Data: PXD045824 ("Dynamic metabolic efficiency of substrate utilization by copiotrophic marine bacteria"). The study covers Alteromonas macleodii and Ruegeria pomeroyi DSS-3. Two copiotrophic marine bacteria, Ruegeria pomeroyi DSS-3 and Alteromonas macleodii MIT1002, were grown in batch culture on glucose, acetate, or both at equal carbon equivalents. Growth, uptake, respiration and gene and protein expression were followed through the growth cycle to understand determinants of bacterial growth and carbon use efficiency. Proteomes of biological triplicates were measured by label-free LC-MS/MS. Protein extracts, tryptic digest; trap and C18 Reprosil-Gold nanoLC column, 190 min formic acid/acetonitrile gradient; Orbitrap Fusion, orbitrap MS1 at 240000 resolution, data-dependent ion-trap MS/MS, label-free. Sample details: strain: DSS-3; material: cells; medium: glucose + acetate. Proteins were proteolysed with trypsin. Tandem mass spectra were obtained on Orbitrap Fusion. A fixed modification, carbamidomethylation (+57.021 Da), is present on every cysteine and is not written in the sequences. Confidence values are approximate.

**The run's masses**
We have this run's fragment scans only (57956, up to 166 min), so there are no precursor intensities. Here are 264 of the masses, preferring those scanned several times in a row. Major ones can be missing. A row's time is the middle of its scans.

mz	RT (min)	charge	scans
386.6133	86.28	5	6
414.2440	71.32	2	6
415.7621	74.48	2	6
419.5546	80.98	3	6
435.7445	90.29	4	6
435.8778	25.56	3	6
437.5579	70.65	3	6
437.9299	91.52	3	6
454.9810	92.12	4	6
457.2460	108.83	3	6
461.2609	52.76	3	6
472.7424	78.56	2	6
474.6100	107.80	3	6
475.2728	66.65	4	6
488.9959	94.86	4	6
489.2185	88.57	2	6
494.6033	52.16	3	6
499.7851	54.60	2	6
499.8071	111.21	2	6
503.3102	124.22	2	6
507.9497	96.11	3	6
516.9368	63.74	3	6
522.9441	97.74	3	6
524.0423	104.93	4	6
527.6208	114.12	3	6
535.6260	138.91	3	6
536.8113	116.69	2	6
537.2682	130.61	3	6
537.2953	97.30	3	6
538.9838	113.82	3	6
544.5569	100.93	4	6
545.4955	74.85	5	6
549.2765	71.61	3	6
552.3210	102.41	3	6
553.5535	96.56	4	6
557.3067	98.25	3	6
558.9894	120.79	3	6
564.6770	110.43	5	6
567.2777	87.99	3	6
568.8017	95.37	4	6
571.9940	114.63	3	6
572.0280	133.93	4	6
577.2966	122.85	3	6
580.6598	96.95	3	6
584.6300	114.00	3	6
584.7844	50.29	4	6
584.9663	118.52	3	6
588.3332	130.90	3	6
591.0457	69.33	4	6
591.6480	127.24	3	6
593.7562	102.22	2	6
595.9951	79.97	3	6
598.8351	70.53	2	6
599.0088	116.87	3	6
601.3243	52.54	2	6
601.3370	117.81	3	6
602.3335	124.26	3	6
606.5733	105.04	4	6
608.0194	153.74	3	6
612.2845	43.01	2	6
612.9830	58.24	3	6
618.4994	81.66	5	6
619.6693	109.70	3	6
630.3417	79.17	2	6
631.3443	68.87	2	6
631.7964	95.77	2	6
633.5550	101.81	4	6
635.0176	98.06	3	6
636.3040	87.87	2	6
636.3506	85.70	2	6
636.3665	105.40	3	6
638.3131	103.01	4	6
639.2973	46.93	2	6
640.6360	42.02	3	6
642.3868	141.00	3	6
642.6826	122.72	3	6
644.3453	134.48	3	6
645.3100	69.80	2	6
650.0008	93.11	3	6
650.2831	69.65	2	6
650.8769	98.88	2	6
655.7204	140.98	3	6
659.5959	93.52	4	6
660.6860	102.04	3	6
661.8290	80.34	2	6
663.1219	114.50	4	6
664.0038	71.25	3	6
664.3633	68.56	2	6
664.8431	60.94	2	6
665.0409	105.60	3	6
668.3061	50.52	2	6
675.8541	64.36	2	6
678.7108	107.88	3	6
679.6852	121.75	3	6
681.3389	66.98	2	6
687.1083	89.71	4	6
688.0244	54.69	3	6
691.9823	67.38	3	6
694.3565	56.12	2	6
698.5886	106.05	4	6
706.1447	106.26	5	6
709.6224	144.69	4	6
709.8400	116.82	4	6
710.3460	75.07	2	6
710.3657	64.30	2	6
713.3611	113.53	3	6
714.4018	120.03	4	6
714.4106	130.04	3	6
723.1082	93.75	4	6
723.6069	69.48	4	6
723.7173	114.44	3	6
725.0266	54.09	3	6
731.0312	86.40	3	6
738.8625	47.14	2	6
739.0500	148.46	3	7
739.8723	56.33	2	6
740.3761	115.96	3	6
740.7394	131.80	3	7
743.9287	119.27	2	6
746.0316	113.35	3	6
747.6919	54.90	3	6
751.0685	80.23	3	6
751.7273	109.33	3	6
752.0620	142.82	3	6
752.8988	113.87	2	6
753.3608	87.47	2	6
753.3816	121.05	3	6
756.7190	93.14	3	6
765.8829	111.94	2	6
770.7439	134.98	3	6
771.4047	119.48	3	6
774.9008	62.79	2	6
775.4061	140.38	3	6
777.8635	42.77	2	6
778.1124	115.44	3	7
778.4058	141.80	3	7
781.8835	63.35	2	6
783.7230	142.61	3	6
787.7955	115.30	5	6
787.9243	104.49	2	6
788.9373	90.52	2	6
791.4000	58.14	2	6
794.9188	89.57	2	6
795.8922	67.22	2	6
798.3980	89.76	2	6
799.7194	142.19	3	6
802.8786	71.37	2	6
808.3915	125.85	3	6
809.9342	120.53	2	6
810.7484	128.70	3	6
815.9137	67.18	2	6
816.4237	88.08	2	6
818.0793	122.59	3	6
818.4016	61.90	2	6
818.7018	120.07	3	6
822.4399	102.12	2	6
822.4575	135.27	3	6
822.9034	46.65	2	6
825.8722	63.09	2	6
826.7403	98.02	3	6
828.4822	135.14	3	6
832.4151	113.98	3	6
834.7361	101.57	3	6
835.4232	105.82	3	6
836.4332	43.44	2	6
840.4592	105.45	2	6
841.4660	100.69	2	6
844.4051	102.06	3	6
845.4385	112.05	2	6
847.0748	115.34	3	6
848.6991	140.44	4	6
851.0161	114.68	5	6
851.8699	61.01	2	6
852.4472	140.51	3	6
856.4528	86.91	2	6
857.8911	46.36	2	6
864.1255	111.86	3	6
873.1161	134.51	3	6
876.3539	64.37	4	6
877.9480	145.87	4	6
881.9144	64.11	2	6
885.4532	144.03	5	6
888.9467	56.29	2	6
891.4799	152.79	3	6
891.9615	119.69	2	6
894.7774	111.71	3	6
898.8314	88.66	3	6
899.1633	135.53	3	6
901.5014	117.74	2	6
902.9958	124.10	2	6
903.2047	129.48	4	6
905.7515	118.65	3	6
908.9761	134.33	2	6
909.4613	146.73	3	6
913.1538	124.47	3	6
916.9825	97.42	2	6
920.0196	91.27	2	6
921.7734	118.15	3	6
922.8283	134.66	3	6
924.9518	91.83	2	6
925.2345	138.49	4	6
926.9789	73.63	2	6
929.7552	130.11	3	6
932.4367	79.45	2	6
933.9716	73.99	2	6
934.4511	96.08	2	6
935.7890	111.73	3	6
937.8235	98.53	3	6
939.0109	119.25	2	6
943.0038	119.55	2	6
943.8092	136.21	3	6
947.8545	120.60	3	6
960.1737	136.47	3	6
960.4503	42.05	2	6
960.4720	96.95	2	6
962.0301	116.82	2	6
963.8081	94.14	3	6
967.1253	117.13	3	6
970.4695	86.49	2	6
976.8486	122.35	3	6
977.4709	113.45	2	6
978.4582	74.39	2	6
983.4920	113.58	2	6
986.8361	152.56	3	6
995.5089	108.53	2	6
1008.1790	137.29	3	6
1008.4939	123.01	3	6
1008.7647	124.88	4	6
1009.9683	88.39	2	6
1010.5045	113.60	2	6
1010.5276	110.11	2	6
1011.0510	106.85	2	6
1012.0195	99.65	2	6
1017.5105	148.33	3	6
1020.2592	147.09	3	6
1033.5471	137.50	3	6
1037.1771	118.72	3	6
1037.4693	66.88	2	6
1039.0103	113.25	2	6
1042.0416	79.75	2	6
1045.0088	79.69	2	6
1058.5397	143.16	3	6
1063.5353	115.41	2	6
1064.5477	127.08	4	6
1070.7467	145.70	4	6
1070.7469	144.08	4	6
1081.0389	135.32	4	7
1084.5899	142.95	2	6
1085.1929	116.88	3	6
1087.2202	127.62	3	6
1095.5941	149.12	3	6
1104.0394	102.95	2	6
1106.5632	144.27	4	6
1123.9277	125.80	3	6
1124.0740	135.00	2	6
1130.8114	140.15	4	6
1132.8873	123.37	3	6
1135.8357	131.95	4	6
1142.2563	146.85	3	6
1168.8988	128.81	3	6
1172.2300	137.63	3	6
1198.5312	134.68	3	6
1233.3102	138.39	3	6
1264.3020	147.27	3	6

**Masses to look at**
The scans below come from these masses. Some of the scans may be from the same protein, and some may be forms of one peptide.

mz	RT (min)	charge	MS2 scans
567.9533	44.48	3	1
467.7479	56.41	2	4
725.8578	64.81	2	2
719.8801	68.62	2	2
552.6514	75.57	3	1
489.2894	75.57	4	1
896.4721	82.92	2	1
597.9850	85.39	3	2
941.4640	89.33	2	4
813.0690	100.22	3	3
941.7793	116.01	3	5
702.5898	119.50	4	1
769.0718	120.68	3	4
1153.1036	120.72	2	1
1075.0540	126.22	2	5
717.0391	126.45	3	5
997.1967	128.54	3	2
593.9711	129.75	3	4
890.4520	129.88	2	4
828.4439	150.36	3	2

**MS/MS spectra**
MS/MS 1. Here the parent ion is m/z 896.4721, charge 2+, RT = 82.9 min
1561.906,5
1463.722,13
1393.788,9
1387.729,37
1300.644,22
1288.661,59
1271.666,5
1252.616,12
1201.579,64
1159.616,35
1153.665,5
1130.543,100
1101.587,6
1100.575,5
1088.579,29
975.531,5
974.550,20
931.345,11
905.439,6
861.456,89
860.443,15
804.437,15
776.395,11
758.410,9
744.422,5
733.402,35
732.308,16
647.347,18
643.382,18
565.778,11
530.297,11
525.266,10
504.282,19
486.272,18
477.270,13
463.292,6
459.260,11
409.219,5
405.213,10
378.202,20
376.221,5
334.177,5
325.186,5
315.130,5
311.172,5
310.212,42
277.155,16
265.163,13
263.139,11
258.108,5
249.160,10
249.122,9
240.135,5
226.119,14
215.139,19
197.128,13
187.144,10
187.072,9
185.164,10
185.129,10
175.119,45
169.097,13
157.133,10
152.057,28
Suggested sequence: EFKVEANIGAPQVAYR
Confidence in the match: very strong
Competing matches: none
Identified fragments: 175.119 is y1, 409.219 is y3, 733.402 is y6, 804.437 is y7, 861.456 is y8, 974.550 is y9, 1088.579 is y10, 1159.616 is y11, 1288.661 is y12, 1387.729 is y13, 758.410 is y14++, 405.213 is b3, 504.282 is b4, 486.272 is b4-H2O, 249.122 is a2, 226.119 is internal GAP, 315.130 is internal EAN, 325.186 is internal PQV, 334.177 is internal VAY

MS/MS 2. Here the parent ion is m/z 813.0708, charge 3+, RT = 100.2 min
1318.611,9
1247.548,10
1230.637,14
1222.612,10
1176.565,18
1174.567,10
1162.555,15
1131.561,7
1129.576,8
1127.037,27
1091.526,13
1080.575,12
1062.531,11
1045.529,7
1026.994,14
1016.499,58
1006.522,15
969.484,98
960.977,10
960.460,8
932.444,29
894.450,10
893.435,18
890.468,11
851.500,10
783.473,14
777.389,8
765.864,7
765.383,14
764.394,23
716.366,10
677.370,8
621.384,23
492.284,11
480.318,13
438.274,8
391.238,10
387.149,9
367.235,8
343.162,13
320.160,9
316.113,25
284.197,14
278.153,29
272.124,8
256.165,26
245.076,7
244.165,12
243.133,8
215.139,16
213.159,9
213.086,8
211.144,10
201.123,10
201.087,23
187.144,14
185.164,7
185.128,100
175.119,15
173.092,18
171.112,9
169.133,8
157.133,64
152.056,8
Suggested sequence: LAAEDPSFRVETDIESGQTIMK
Confidence in the match: weak
Competing matches: LAAEDPSFRVETDLESGQTIMK [weak]
Identified fragments for the first candidate: 278.153 is y2, 391.238 is y3, 492.284 is y4, 677.370 is y6, 764.394 is y7, 893.435 is y8, 1006.522 is y9, 969.484 is y17++, 1026.994 is y18++, 1091.526 is y19++, 1127.037 is y20++, 1162.555 is y21++, 185.128 is b2, 256.165 is b3, 960.977 is y17-NH3++, 157.133 is a2, 173.092 is internal AE-CO, 187.144 is internal TI-CO, 201.087 is internal AE, 213.086 is internal DP, 215.139 is internal TI, 243.133 is internal IE, 245.076 is internal ED, 272.124 is internal AAE, 316.113 is internal AED, 387.149 is internal AAED
Further peaks fit a co-eluting peptide: AVLLTLPAEGRLDTAS/2 at m/z 813.95, with 171.112 is b2, 284.197 is b3, 1016.499 is y10, 1129.576 is y11, 1230.637 is y12

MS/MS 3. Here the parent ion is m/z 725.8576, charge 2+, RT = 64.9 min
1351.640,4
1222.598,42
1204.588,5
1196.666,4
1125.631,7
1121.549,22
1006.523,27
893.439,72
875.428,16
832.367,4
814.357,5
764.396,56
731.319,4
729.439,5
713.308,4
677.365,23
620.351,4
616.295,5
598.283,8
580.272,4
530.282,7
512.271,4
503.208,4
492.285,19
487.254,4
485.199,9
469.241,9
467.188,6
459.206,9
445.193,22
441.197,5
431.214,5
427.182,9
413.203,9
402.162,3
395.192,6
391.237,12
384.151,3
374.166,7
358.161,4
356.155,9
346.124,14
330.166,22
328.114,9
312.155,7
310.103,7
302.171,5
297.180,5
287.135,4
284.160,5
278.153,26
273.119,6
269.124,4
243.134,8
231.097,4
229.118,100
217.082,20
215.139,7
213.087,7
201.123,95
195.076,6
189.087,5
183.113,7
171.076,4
Suggested sequence: VETDIESGQTIMK
Confidence in the match: weak
Competing matches: VETDLESGQTIMK [weak]
Identified fragments for the first candidate: 278.153 is y2, 391.237 is y3, 492.285 is y4, 677.365 is y6, 764.396 is y7, 893.439 is y8, 1006.523 is y9, 1121.549 is y10, 1222.598 is y11, 1351.640 is y12, 229.118 is b2, 330.166 is b3, 445.193 is b4, 875.428 is y8-H2O, 1204.588 is y11-H2O, 312.155 is b3-H2O, 427.182 is b4-H2O, 201.123 is a2, 302.171 is a3, 189.087 is internal TD-CO, 213.087 is internal ET-H2O, 215.139 is internal TI, 217.082 is internal TD, 231.097 is internal ET, 243.134 is internal IE, 269.124 is internal GQT-H2O, 273.119 is internal SGQ, 287.135 is internal GQT, 328.114 is internal ETD-H2O, 346.124 is internal ETD, 358.161 is internal DIE, 374.166 is internal SGQT, 402.162 is internal ESGQ, 459.206 is internal ETDI

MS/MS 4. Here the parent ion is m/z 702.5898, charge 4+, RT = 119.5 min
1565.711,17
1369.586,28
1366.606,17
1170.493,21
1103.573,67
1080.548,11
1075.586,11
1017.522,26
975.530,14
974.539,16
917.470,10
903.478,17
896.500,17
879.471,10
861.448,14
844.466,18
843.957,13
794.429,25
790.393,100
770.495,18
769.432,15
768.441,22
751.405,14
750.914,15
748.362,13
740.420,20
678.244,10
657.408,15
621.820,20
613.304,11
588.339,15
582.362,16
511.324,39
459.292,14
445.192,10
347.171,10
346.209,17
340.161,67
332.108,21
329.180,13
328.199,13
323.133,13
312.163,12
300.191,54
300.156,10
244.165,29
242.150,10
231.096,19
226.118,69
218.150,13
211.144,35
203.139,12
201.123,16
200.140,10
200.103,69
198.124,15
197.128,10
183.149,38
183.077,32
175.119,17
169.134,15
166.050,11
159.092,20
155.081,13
Suggested sequence: AQFTMLFDHYDPVPQNISDEIQAK
Confidence in the match: strong
Competing matches: none
Identified fragments: 218.150 is y2, 346.209 is y3, 459.292 is y4, 588.339 is y5, 790.393 is y7, 903.478 is y8, 1017.522 is y9, 621.820 is y11++, 200.103 is b2, 347.171 is b3, 1369.586 is b11, 1565.711 is b13, 200.140 is y2-H2O, 201.123 is y2-NH3, 328.199 is y3-H2O, 329.180 is y3-NH3, 613.304 is y11-NH3++, 183.077 is b2-NH3, 332.108 is internal SDE, 340.161 is internal PQN, 445.192 is internal ISDE

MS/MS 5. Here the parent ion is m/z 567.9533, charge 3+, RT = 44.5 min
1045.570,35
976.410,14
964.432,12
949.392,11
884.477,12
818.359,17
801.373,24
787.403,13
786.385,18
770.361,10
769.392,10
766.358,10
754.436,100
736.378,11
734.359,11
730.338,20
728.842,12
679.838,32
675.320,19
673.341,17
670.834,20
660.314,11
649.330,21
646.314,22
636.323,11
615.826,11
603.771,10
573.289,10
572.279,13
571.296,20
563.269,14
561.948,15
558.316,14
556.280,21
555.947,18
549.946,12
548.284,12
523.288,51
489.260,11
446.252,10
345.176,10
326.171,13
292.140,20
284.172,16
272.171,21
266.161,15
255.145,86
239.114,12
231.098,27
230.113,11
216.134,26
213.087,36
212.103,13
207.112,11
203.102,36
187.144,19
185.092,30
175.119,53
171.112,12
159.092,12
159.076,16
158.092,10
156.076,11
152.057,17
Suggested sequence: ETISKEVEHTYTHK
Confidence in the match: very strong
Competing matches: none
Identified fragments: 284.172 is y2, 548.284 is y4, 649.330 is y5, 786.385 is y6, 572.279 is y9++, 636.323 is y10++, 679.838 is y11++, 736.378 is y12++, 231.098 is b2, 266.161 is y2-H2O, 563.269 is y9-H2O++, 670.834 is y11-H2O++, 213.087 is b2-H2O, 326.171 is b3-H2O, 203.102 is a2, 561.948 is precursor-H2O+++, 345.176 is internal SKE
Further peaks fit a co-eluting peptide: GATEDGQPGHPVVFHR/3 at m/z 568.61, with 175.119 is y1, 230.113 is b3, 558.316 is y4, 754.436 is y6, 1045.570 is y9

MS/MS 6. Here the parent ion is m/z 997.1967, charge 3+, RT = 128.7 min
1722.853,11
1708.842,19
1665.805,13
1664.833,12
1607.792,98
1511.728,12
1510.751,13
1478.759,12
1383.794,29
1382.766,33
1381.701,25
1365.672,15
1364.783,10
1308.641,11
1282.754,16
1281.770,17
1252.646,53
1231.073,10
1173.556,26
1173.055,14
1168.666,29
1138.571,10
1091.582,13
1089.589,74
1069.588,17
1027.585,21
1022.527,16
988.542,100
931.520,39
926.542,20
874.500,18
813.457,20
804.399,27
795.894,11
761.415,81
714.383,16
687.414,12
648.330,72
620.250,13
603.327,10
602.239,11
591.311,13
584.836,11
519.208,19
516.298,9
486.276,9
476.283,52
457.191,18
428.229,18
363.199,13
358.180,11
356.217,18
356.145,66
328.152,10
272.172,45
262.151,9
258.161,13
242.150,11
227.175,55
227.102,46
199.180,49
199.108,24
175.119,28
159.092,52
Suggested sequence: LLEPIM[Oxidation]KVEVITPEEYTGGIIGDLTSR
Confidence in the match: very strong
Competing matches: none
Identified fragments: 175.119 is y1, 262.151 is y2, 363.199 is y3, 476.283 is y4, 591.311 is y5, 648.330 is y6, 761.415 is y7, 874.500 is y8, 931.520 is y9, 988.542 is y10, 1089.589 is y11, 1252.646 is y12, 1381.701 is y13, 1510.751 is y14, 1607.792 is y15, 804.399 is y15++, 1708.842 is y16, 227.175 is b2, 356.217 is b3, 1069.588 is b9, 1168.666 is b10, 584.836 is b10++, 1364.783 is b12-H2O, 199.180 is a2, 199.108 is internal TP, 227.102 is internal EP, 328.152 is internal TPE, 356.145 is internal PEE, 358.180 is internal PIM[Oxidation], 457.191 is internal TPEE, 486.276 is internal PIM[Oxidation]K, 519.208 is internal PEEY, 714.383 is internal PIM[Oxidation]KVE
Further peaks fit a co-eluting peptide: AGIWVDPTGCQHWIIDDGLEGYLSQR/3 at m/z 996.14, with 242.150 is b3, 428.229 is b4, 1022.527 is y9, 1365.672 is y12, 1664.833 is y14

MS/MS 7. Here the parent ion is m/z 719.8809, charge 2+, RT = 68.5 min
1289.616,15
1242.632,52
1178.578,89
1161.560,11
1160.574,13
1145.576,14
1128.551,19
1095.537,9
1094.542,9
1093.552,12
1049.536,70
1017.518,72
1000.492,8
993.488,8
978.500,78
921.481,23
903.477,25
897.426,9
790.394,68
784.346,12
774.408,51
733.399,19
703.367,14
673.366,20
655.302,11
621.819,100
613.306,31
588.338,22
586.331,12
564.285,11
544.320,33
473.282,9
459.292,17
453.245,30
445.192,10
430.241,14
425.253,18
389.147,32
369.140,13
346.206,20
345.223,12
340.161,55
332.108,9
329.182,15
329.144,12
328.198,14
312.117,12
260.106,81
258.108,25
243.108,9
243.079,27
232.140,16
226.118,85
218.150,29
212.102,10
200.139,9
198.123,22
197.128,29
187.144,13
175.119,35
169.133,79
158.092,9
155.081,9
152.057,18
Against scan 4, the neutral mass is about 1368.58 Da lighter. Recurring here: scan 4's y2, y3, y4, y5, y7, y8, y9 and y11++. Moved by the same mass: that scan's b13 to 197.128 (b2 here).
Suggested sequence: PVPQNISDEIQAK
Confidence in the match: very strong
Competing matches: none
Identified fragments: 218.150 is y2, 346.206 is y3, 459.292 is y4, 588.338 is y5, 703.367 is y6, 790.394 is y7, 903.477 is y8, 1017.518 is y9, 1145.576 is y10, 1242.632 is y11, 621.819 is y11++, 197.128 is b2, 1093.552 is b10, 200.139 is y2-H2O, 328.198 is y3-H2O, 329.182 is y3-NH3, 1000.492 is y9-NH3, 1128.551 is y10-NH3, 564.285 is y10-H2O++, 613.306 is y11-NH3++, 169.133 is a2, 332.108 is internal SDE, 340.161 is internal PQN, 445.192 is internal ISDE, 453.245 is internal PQNI, 655.302 is internal PQNISD

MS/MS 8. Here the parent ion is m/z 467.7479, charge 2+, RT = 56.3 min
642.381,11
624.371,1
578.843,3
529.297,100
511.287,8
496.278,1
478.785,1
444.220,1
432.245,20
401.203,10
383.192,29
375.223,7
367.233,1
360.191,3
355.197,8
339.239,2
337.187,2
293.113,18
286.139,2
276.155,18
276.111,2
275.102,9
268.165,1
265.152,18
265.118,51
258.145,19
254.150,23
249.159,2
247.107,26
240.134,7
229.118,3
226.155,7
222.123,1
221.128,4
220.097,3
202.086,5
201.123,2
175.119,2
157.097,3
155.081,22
Suggested sequence: EYIPGVEK
Confidence in the match: very strong
Competing matches: none
Identified fragments: 276.155 is y2, 375.223 is y3, 432.245 is y4, 529.297 is y5, 265.152 is y5++, 642.381 is y6, 293.113 is b2, 258.145 is y2-H2O, 511.287 is y5-H2O, 624.371 is y6-H2O, 275.102 is b2-H2O, 265.118 is a2, 155.081 is internal PG, 157.097 is internal GV, 201.123 is internal VE-CO, 229.118 is internal VE, 254.150 is internal PGV, 268.165 is internal IPG, 286.139 is internal GVE, 367.233 is internal IPGV, 383.192 is internal PGVE

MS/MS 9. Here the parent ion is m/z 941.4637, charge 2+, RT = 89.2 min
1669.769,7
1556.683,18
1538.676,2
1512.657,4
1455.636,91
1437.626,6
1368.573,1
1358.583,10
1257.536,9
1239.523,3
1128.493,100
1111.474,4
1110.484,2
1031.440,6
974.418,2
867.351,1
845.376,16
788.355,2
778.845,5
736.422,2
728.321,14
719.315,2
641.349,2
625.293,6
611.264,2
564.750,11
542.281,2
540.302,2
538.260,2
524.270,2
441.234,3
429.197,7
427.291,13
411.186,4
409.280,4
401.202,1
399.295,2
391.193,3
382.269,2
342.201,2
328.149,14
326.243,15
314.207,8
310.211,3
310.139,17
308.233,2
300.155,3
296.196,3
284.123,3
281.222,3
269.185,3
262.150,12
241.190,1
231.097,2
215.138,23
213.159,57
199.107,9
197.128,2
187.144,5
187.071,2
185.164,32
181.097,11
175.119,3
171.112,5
Suggested sequence: LVITPTEPGEGYSFESR
Confidence in the match: very strong
Competing matches: none
Identified fragments: 175.119 is y1, 262.150 is y2, 391.193 is y3, 538.260 is y4, 625.293 is y5, 788.355 is y6, 845.376 is y7, 974.418 is y8, 1031.440 is y9, 1128.493 is y10, 564.750 is y10++, 1257.536 is y11, 1358.583 is y12, 1455.636 is y13, 728.321 is y13++, 1556.683 is y14, 778.845 is y14++, 1669.769 is y15, 213.159 is b2, 326.243 is b3, 427.291 is b4, 1110.484 is y10-H2O, 1111.474 is y10-NH3, 1239.523 is y11-H2O, 1437.626 is y13-H2O, 719.315 is y13-H2O++, 1538.676 is y14-H2O, 308.233 is b3-H2O, 409.280 is b4-H2O, 736.422 is b7-H2O, 185.164 is a2, 399.295 is a4, 171.112 is internal TP-CO, 181.097 is internal TP-H2O, 187.071 is internal GE, 187.144 is internal IT-CO, 197.128 is internal IT-H2O, 199.107 is internal TP, 215.138 is internal IT, 231.097 is internal TE, 284.123 is internal EPG, 296.196 is internal VIT-H2O, 300.155 is internal TPT, 310.139 is internal PTE-H2O, 314.207 is internal VIT, 328.149 is internal PTE, 429.197 is internal TPTE, 611.264 is internal PTEPGE

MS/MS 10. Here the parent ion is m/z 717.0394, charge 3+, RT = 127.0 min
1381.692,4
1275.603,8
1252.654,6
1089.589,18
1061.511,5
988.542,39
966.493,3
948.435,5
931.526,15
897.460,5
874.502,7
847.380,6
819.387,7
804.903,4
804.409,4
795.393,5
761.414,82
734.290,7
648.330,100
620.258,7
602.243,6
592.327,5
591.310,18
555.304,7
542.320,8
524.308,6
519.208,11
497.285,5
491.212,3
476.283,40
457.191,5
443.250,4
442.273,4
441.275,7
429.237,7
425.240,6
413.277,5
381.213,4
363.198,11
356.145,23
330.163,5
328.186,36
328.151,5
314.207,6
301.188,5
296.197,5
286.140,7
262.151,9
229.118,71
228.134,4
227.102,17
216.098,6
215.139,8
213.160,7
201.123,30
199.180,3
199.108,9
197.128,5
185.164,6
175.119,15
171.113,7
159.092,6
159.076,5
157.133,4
Compared with scan 6, the neutral mass is about 840.47 Da lighter. Recurring here: scan 6's y6, y7, y8, y9, y10, y11, y12 and y13. Moved by the same mass: that scan's b9 to 229.118 (b2 here), b10 to 328.186 (b3 here).
Suggested sequence: VEVITPEEYTGGIIGDLTSR
Confidence in the match: very strong
Competing matches: none
Identified fragments: 175.119 is y1, 262.151 is y2, 363.198 is y3, 476.283 is y4, 591.310 is y5, 648.330 is y6, 761.414 is y7, 381.213 is y7++, 874.502 is y8, 931.526 is y9, 988.542 is y10, 1089.589 is y11, 1252.654 is y12, 1381.692 is y13, 229.118 is b2, 328.186 is b3, 441.275 is b4, 542.320 is b5, 897.460 is b8, 1275.603 is b12, 429.237 is y8-NH3++, 795.393 is y15-H2O++, 524.308 is b5-H2O, 201.123 is a2, 413.277 is a4, 159.076 is internal TG, 171.113 is internal GI, 185.164 is internal VI-CO, 197.128 is internal IT-H2O, 199.108 is internal TP, 213.160 is internal VI, 215.139 is internal IT, 216.098 is internal TGG, 227.102 is internal PE, 228.134 is internal GGI, 286.140 is internal IGD, 296.197 is internal VIT-H2O, 314.207 is internal VIT, 328.151 is internal TPE, 330.163 is internal DLT, 356.145 is internal PEE, 443.250 is internal EVIT, 457.191 is internal TPEE, 519.208 is internal PEEY, 620.258 is internal PEEYT

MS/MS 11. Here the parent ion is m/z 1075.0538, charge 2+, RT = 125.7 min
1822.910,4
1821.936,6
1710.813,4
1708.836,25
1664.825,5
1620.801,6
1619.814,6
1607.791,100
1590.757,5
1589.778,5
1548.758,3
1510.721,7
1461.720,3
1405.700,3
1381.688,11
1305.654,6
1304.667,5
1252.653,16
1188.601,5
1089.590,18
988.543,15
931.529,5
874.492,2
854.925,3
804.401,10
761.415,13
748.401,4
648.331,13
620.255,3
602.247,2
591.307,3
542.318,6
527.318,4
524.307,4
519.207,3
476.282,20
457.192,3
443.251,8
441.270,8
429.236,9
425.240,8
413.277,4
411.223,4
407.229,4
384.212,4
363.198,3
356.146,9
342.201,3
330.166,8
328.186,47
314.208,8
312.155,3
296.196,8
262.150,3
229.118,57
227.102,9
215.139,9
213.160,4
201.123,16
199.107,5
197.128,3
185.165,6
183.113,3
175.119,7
Same neutral mass as scan 10, at another charge. The peaks in common include scan 10's y6, y7, y8, y9, y10, y11, y12 and y13.
Suggested sequence: VEVITPEEYTGGIIGDLTSR
Confidence in the match: very strong
Competing matches: none
Identified fragments: 175.119 is y1, 262.150 is y2, 363.198 is y3, 476.282 is y4, 591.307 is y5, 648.331 is y6, 761.415 is y7, 874.492 is y8, 931.529 is y9, 988.543 is y10, 1089.590 is y11, 1252.653 is y12, 1381.688 is y13, 1607.791 is y15, 804.401 is y15++, 1708.836 is y16, 854.925 is y16++, 1821.936 is y17, 229.118 is b2, 328.186 is b3, 441.270 is b4, 542.318 is b5, 1589.778 is y15-H2O, 1590.757 is y15-NH3, 524.307 is b5-H2O, 201.123 is a2, 413.277 is a4, 185.165 is internal VI-CO, 197.128 is internal IT-H2O, 199.107 is internal TP, 213.160 is internal VI, 215.139 is internal IT, 227.102 is internal PE, 296.196 is internal VIT-H2O, 312.155 is internal DLT-H2O, 314.208 is internal VIT, 330.166 is internal DLT, 342.201 is internal EVI, 356.146 is internal PEE, 443.251 is internal EVIT, 457.192 is internal TPEE, 519.207 is internal PEEY, 620.255 is internal PEEYT

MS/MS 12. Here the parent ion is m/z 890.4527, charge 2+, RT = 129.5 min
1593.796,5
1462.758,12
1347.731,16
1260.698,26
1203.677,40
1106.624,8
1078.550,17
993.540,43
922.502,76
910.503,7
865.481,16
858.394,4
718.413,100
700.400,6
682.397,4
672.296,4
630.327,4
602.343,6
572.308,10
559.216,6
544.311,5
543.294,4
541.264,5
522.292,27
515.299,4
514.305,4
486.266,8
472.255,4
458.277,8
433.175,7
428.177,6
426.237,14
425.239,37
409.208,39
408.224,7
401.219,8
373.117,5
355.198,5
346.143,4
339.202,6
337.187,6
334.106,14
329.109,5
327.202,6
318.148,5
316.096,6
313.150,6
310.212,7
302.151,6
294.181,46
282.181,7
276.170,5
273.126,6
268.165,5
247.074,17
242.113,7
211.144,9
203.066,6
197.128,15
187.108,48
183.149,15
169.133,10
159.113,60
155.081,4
Suggested sequence: SVMDSGPLAGFPVIDFK
Confidence in the match: very strong
Competing matches: none
Identified fragments: 294.181 is y2, 409.208 is y3, 522.292 is y4, 718.413 is y6, 865.481 is y7, 922.502 is y8, 993.540 is y9, 1106.624 is y10, 1203.677 is y11, 602.343 is y11++, 1260.698 is y12, 1347.731 is y13, 1462.758 is y14, 1593.796 is y15, 187.108 is b2, 318.148 is b3, 433.175 is b4, 858.394 is b9, 276.170 is y2-H2O, 700.400 is y6-H2O, 559.216 is b6-H2O, 159.113 is a2, 155.081 is internal GP, 169.133 is internal PV-CO, 183.149 is internal PL-CO, 197.128 is internal PV, 203.066 is internal DS, 211.144 is internal PL, 242.113 is internal SGP, 247.074 is internal MD, 268.165 is internal GPL, 282.181 is internal PLA, 302.151 is internal GFP, 310.212 is internal PVI, 316.096 is internal MDS-H2O, 334.106 is internal MDS, 339.202 is internal GPLA, 346.143 is internal VMD, 355.198 is internal SGPL, 401.219 is internal GFPV, 425.239 is internal PVID, 572.308 is internal PVIDF

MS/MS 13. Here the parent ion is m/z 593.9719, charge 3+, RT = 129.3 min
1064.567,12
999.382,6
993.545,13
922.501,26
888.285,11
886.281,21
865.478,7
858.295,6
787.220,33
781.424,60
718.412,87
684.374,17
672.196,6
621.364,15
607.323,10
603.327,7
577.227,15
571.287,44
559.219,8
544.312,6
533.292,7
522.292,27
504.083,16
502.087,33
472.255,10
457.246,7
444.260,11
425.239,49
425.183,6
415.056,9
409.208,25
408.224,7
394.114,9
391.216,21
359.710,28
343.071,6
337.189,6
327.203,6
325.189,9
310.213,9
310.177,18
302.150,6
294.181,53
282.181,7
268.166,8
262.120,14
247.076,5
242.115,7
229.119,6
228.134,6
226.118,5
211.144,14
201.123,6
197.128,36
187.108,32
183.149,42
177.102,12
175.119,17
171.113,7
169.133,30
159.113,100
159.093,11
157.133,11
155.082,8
The same neutral mass as scan 12, at another charge and at about the same time. Shared peaks include that scan's b2, y2, y3, y4, y6, y7, y8 and y9.
Suggested sequence: SVMDSGPLAGFPVIDFK
Confidence in the match: very strong
Competing matches: none
Identified fragments: 294.181 is y2, 409.208 is y3, 522.292 is y4, 621.364 is y5, 718.412 is y6, 359.710 is y6++, 865.478 is y7, 922.501 is y8, 993.545 is y9, 187.108 is b2, 577.227 is b6, 559.219 is b6-H2O, 159.113 is a2, 242.115 is internal SGP, 268.166 is internal GPL, 282.181 is internal PLA, 302.150 is internal GFP, 310.213 is internal PVI, 425.239 is internal PVID

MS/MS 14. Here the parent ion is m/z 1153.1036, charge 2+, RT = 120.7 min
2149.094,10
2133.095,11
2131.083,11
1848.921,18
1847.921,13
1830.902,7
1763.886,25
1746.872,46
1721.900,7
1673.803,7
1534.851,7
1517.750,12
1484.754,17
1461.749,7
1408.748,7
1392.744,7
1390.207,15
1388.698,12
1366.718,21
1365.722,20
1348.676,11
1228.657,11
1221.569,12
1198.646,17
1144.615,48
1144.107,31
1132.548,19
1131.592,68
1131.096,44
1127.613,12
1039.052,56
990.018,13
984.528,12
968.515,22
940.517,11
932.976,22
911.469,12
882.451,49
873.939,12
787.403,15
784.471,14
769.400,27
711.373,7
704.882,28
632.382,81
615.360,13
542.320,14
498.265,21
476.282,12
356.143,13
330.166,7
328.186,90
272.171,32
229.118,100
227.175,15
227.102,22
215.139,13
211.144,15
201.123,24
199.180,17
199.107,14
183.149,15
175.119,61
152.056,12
Relative to scan 10, the neutral mass is about 156.10 Da heavier. Shared peaks include that scan's b2, b3, b5 and y1. Moved by the same mass: that scan's y4 to 632.382 (y5 here), y12 to 1408.748 (y13 here).
Suggested sequence: VEVITPEEYTGGIIGDLTSRR
Confidence in the match: strong
Competing matches: none
Identified fragments: 175.119 is y1, 632.382 is y5, 1408.748 is y13, 704.882 is y13++, 769.400 is y14++, 1763.886 is y16, 882.451 is y16++, 932.976 is y17++, 1039.052 is y19++, 229.118 is b2, 328.186 is b3, 542.320 is b5, 1388.698 is b13, 1673.803 is b16, 2131.083 is b20, 615.360 is y5-NH3, 787.403 is y7-NH3, 1127.613 is y11-NH3, 1228.657 is y12-NH3, 1746.872 is y16-NH3, 873.939 is y16-NH3++, 1847.921 is y17-NH3, 201.123 is a2, 1144.107 is precursor-H2O++, 199.107 is internal TP, 199.180 is internal II-CO, 215.139 is internal IT, 227.102 is internal PE, 227.175 is internal II, 330.166 is internal DLT, 356.143 is internal PEE, 1144.615 is precursor-H2O++ isotope, 1848.921 is y17-NH3 isotope

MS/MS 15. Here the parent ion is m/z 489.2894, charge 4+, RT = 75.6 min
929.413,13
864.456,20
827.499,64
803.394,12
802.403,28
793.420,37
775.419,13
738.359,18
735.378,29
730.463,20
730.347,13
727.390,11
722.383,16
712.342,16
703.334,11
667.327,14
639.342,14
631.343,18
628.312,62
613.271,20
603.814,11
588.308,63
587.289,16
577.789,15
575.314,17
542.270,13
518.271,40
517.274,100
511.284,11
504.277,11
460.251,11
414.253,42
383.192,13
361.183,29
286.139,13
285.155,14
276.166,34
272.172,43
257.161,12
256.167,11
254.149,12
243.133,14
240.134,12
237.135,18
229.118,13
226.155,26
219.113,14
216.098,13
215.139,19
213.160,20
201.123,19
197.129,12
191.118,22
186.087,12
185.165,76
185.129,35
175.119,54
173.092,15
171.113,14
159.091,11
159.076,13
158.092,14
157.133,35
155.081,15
Suggested sequence: IVGGAVPKEYIPGVEKGIK
Confidence in the match: weak
Competing matches: none
Identified fragments: 827.499 is y8, 414.253 is y8++, 213.160 is b2, 185.165 is a2

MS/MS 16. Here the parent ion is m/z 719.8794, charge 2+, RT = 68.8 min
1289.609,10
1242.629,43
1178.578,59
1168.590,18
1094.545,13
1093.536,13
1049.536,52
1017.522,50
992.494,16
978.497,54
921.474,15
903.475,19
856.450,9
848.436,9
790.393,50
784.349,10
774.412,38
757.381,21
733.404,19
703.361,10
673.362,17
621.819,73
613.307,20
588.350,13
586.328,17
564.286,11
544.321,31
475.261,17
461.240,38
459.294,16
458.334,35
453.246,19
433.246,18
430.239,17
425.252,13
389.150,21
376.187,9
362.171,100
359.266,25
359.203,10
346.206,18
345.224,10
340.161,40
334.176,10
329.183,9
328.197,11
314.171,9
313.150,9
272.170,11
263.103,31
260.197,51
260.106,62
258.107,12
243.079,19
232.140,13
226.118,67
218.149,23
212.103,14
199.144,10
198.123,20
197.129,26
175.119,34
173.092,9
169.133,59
Same precursor as scan 7 and at about the same time. The peaks in common include scan 7's y3, y4, y6, y7, y8, y9, y11 and y11++.
Suggested sequence: PVPQNISDEIQAK
Confidence in the match: very strong
Competing matches: none
Identified fragments: 218.149 is y2, 346.206 is y3, 459.294 is y4, 703.361 is y6, 790.393 is y7, 903.475 is y8, 1017.522 is y9, 1242.629 is y11, 621.819 is y11++, 197.129 is b2, 328.197 is y3-H2O, 329.183 is y3-NH3, 564.286 is y10-H2O++, 613.307 is y11-NH3++, 169.133 is a2, 340.161 is internal PQN, 453.246 is internal PQNI

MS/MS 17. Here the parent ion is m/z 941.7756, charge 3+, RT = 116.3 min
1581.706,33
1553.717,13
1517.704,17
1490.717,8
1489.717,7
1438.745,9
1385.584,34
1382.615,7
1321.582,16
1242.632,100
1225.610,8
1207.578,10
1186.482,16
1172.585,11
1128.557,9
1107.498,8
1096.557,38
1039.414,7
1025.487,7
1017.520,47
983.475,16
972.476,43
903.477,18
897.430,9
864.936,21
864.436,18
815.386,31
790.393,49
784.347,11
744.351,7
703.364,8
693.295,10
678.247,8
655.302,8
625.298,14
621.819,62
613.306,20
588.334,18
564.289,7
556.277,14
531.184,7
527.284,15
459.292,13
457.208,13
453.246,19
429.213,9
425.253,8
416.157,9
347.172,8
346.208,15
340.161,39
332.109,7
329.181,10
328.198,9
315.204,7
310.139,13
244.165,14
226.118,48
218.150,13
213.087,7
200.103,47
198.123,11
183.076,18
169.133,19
Compared with scan 4, this peptide measures about 15.97 Da heavier. Shared peaks include that scan's y2, y3, y4, y5, y7, y8, y9 and y11++. Moved by the same mass: that scan's b11 to 1385.584, b13 to 1581.706.
Suggested sequence: AQFTM[Oxidation]LFDHYDPVPQNISDEIQAK
Confidence in the match: strong
Competing matches: none
Identified fragments: 218.150 is y2, 346.208 is y3, 459.292 is y4, 588.334 is y5, 703.364 is y6, 790.393 is y7, 903.477 is y8, 1017.520 is y9, 1242.632 is y11, 621.819 is y11++, 1438.745 is y13, 200.103 is b2, 347.172 is b3, 1107.498 is b9, 1385.584 is b11, 693.295 is b11++, 1581.706 is b13, 328.198 is y3-H2O, 329.181 is y3-NH3, 1128.557 is y10-NH3, 564.289 is y10-H2O++, 1225.610 is y11-NH3, 613.306 is y11-NH3++, 183.076 is b2-NH3, 1321.582 is b11-CH4SO, 1517.704 is b13-CH4SO, 1553.717 is a13, 198.123 is internal PQ-CO, 213.087 is internal DP, 226.118 is internal PQ, 332.109 is internal SDE, 340.161 is internal PQN, 416.157 is internal DHY, 453.246 is internal PQNI, 531.184 is internal DHYD, 655.302 is internal PQNISD
Further peaks fit a co-eluting peptide: HAIAMYGAPALPPDFVSLPYANPDAPK/3 at m/z 941.81, with 244.165 is y2, 315.204 is y3, 527.284 is y5, 744.351 is b7, 815.386 is b8, 972.476 is y9, 983.475 is b10, 1096.557 is b11

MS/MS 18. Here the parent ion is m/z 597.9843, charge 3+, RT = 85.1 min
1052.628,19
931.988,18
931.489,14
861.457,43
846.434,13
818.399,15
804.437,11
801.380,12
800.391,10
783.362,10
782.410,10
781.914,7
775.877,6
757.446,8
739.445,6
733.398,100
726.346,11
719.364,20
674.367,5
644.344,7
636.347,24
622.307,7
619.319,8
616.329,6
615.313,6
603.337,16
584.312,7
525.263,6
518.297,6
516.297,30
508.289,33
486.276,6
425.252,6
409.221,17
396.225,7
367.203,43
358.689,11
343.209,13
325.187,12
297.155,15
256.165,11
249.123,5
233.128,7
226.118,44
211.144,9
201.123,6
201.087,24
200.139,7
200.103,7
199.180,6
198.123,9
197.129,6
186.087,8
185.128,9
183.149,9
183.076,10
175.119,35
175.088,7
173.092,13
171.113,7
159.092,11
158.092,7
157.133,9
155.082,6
The same neutral mass as scan 1, in a different charge state, but 2 min later. Shared peaks include that scan's y1, y3, y6, y7 and y8.
Suggested sequence: EFKVEANIGAPQVAYR
Confidence in the match: very strong
Competing matches: none
Identified fragments: 175.119 is y1, 409.221 is y3, 508.289 is y4, 636.347 is y5, 733.398 is y6, 367.203 is y6++, 804.437 is y7, 861.457 is y8, 818.399 is b7, 931.489 is b8, 158.092 is y1-NH3, 619.319 is y5-NH3, 358.689 is y6-NH3++, 486.276 is b4-H2O, 615.313 is b5-H2O, 800.391 is b7-H2O, 801.380 is b7-NH3, 249.123 is a2, 171.113 is internal IG, 173.092 is internal EA-CO, 183.076 is internal EA-H2O, 186.087 is internal AN, 198.123 is internal PQ-CO, 201.087 is internal EA, 226.118 is internal PQ, 297.155 is internal APQ, 325.187 is internal PQV, 396.225 is internal APQV

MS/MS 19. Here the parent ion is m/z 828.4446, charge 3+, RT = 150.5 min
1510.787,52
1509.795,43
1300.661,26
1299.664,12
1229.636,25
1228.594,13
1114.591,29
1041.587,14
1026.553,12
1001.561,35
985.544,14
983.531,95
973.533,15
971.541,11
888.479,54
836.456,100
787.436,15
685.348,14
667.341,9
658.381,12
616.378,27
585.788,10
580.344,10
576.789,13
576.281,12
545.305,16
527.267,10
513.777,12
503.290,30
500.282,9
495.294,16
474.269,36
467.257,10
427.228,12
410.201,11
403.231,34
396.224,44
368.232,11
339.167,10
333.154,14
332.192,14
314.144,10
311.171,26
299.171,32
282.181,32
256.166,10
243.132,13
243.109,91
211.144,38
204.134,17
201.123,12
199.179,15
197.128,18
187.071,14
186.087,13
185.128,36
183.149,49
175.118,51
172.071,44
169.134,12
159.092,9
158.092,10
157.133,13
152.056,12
Suggested sequence: GNAIAINAFVPLANMFGYINTLR with an M+3 precursor
Confidence in the match: very strong
Competing matches: none
Identified fragments: 175.118 is y1, 503.290 is y4, 616.378 is y5, 836.456 is y7, 983.531 is y8, 1114.591 is y9, 1228.594 is y10, 1299.664 is y11, 1509.795 is y13, 172.071 is b2, 243.109 is b3, 427.228 is b5, 971.541 is b10, 158.092 is y1-NH3, 339.167 is b4-NH3, 410.201 is b5-NH3, 256.166 is internal AIA, 282.181 is internal PLA, 299.171 is internal NAI, 333.154 is internal NAF, 396.224 is internal PLAN, 527.267 is internal PLANM, 1300.661 is y11 isotope, 1510.787 is y13 isotope

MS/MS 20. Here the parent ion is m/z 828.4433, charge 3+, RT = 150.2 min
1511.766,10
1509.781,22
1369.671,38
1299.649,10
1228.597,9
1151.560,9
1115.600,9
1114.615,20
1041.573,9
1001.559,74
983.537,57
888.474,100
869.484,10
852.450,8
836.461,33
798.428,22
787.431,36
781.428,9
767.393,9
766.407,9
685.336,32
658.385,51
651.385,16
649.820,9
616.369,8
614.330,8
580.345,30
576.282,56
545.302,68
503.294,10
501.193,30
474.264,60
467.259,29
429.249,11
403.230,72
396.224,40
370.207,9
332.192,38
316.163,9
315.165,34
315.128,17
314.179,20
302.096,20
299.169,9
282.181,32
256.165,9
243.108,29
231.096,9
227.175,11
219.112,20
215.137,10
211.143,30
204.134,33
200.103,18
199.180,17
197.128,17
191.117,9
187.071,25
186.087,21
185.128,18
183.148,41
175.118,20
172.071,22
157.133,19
Suggested sequence: GNAIAINAFVPLANMFGYINTLR with an M+3 precursor
Confidence in the match: moderate
Competing matches: GNAIAIN[Deamidated]AFVPLANMFGYINTLR with an M+2 precursor [very weak]
Identified fragments for the first candidate: 175.118 is y1, 503.294 is y4, 616.369 is y5, 836.461 is y7, 983.537 is y8, 1228.597 is y10, 1299.649 is y11, 1509.781 is y13, 172.071 is b2, 243.108 is b3

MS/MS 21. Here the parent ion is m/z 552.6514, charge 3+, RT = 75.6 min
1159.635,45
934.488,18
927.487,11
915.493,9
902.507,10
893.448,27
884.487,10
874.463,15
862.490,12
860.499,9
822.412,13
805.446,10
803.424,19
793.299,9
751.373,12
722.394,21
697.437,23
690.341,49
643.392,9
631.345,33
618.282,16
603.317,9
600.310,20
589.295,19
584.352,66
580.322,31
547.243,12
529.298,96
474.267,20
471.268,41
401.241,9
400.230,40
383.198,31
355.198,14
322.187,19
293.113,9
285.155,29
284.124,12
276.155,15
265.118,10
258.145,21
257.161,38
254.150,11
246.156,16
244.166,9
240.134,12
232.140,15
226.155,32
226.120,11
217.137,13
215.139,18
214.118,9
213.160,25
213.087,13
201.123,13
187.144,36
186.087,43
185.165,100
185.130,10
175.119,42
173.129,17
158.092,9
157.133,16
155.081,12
Suggested sequence: IVGGAVPKEYIPGVEK
Confidence in the match: strong
Competing matches: none
Identified fragments: 276.155 is y2, 529.298 is y5, 805.446 is y7, 934.488 is y8, 1159.635 is y10, 580.322 is y10++, 722.394 is y14++, 213.160 is b2, 258.145 is y2-H2O, 185.165 is a2, 186.087 is internal GGA, 214.118 is internal VGG, 254.150 is internal PGV, 285.155 is internal VGGA, 355.198 is internal PKE, 631.345 is internal PKEYI
Further peaks fit a co-eluting peptide: YEDGEQAYILAPQR/3 at m/z 551.60, with 175.119 is y1, 293.113 is b2, 400.230 is y3, 471.268 is y4, 584.352 is y5, 697.437 is y6, 793.299 is b7, 860.499 is y7

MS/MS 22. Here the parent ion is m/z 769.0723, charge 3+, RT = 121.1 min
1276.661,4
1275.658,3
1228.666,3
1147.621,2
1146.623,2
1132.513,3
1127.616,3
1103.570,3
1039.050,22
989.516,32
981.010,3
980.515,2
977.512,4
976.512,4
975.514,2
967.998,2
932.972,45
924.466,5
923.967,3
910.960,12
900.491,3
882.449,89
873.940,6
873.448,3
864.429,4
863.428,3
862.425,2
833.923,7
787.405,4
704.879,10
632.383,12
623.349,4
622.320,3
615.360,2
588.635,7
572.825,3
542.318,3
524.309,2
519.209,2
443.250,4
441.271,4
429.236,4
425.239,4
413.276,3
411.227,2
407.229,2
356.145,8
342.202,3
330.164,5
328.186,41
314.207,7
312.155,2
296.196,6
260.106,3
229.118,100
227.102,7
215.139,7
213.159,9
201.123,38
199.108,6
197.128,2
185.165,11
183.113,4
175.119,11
The same neutral mass as scan 14, in a different charge state and at about the same time. Recurring here: that scan's b3, b5, y1, y5, y13++, y16++, y17++ and y19++.
Suggested sequence: VEVITPEEYTGGIIGDLTSRR
Confidence in the match: very strong
Competing matches: none
Identified fragments: 175.119 is y1, 632.383 is y5, 572.825 is y11++, 623.349 is y12++, 704.879 is y13++, 833.923 is y15++, 882.449 is y16++, 932.972 is y17++, 989.516 is y18++, 1039.050 is y19++, 1103.570 is y20++, 229.118 is b2, 328.186 is b3, 441.271 is b4, 542.318 is b5, 615.360 is y5-NH3, 787.405 is y7-NH3, 900.491 is y8-NH3, 1127.616 is y11-NH3, 1228.666 is y12-NH3, 873.448 is y16-H2O++, 873.940 is y16-NH3++, 923.967 is y17-H2O++, 924.466 is y17-NH3++, 980.515 is y18-H2O++, 981.010 is y18-NH3++, 524.309 is b5-H2O, 201.123 is a2, 413.276 is a4, 185.165 is internal VI-CO, 197.128 is internal IT-H2O, 199.108 is internal TP, 213.159 is internal VI, 215.139 is internal IT, 227.102 is internal PE, 296.196 is internal VIT-H2O, 312.155 is internal DLT-H2O, 314.207 is internal VIT, 330.164 is internal DLT, 342.202 is internal EVI, 356.145 is internal PEE, 443.250 is internal EVIT, 519.209 is internal PEEY

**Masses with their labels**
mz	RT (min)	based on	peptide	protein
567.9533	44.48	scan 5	ETISKEVEHTYTHK	fusA
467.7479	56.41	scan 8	EYIPGVEK	fusA
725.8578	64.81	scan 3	VETDIESGQTIMK (I or L uncertain)	fusA
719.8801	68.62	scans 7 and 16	PVPQNISDEIQAK	fusA
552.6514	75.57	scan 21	IVGGAVPKEYIPGVEK	fusA
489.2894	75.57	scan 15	IVGGAVPKEYIPGVEKGIK (uncertain)	fusA, if the peptide is right
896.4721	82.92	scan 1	EFKVEANIGAPQVAYR	fusA
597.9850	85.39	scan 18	EFKVEANIGAPQVAYR	fusA
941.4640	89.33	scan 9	LVITPTEPGEGYSFESR	fusA
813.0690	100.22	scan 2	LAAEDPSFRVETDIESGQTIMK (I or L uncertain)	fusA
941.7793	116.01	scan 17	AQFTM[Oxidation]LFDHYDPVPQNISDEIQAK	fusA
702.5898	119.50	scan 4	AQFTMLFDHYDPVPQNISDEIQAK	fusA
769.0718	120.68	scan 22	VEVITPEEYTGGIIGDLTSRR	fusA
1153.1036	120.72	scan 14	VEVITPEEYTGGIIGDLTSRR	fusA
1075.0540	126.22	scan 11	VEVITPEEYTGGIIGDLTSR	fusA
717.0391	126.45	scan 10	VEVITPEEYTGGIIGDLTSR	fusA
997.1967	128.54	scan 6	LLEPIM[Oxidation]KVEVITPEEYTGGIIGDLTSR	fusA
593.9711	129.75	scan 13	SVMDSGPLAGFPVIDFK	fusA
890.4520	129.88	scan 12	SVMDSGPLAGFPVIDFK	fusA
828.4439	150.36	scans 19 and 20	GNAIAINAFVPLANMFGYINTLR with an M+3 precursor	fusA

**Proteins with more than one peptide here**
- Scans 1, 2, 3, 4, 5, 6, 7, 8, 9, 10, 11, 12, 13, 14, 16, 17, 18, 19, 20, 21 and 22: 14 peptides of Elongation factor G (fusA, Q5LMR4). These scans cover residues 444-465, 482-511, 525-557, 561-577, 614-641, 651-673 and 680-703 of its 705 residues. Scan 15 may belong here too.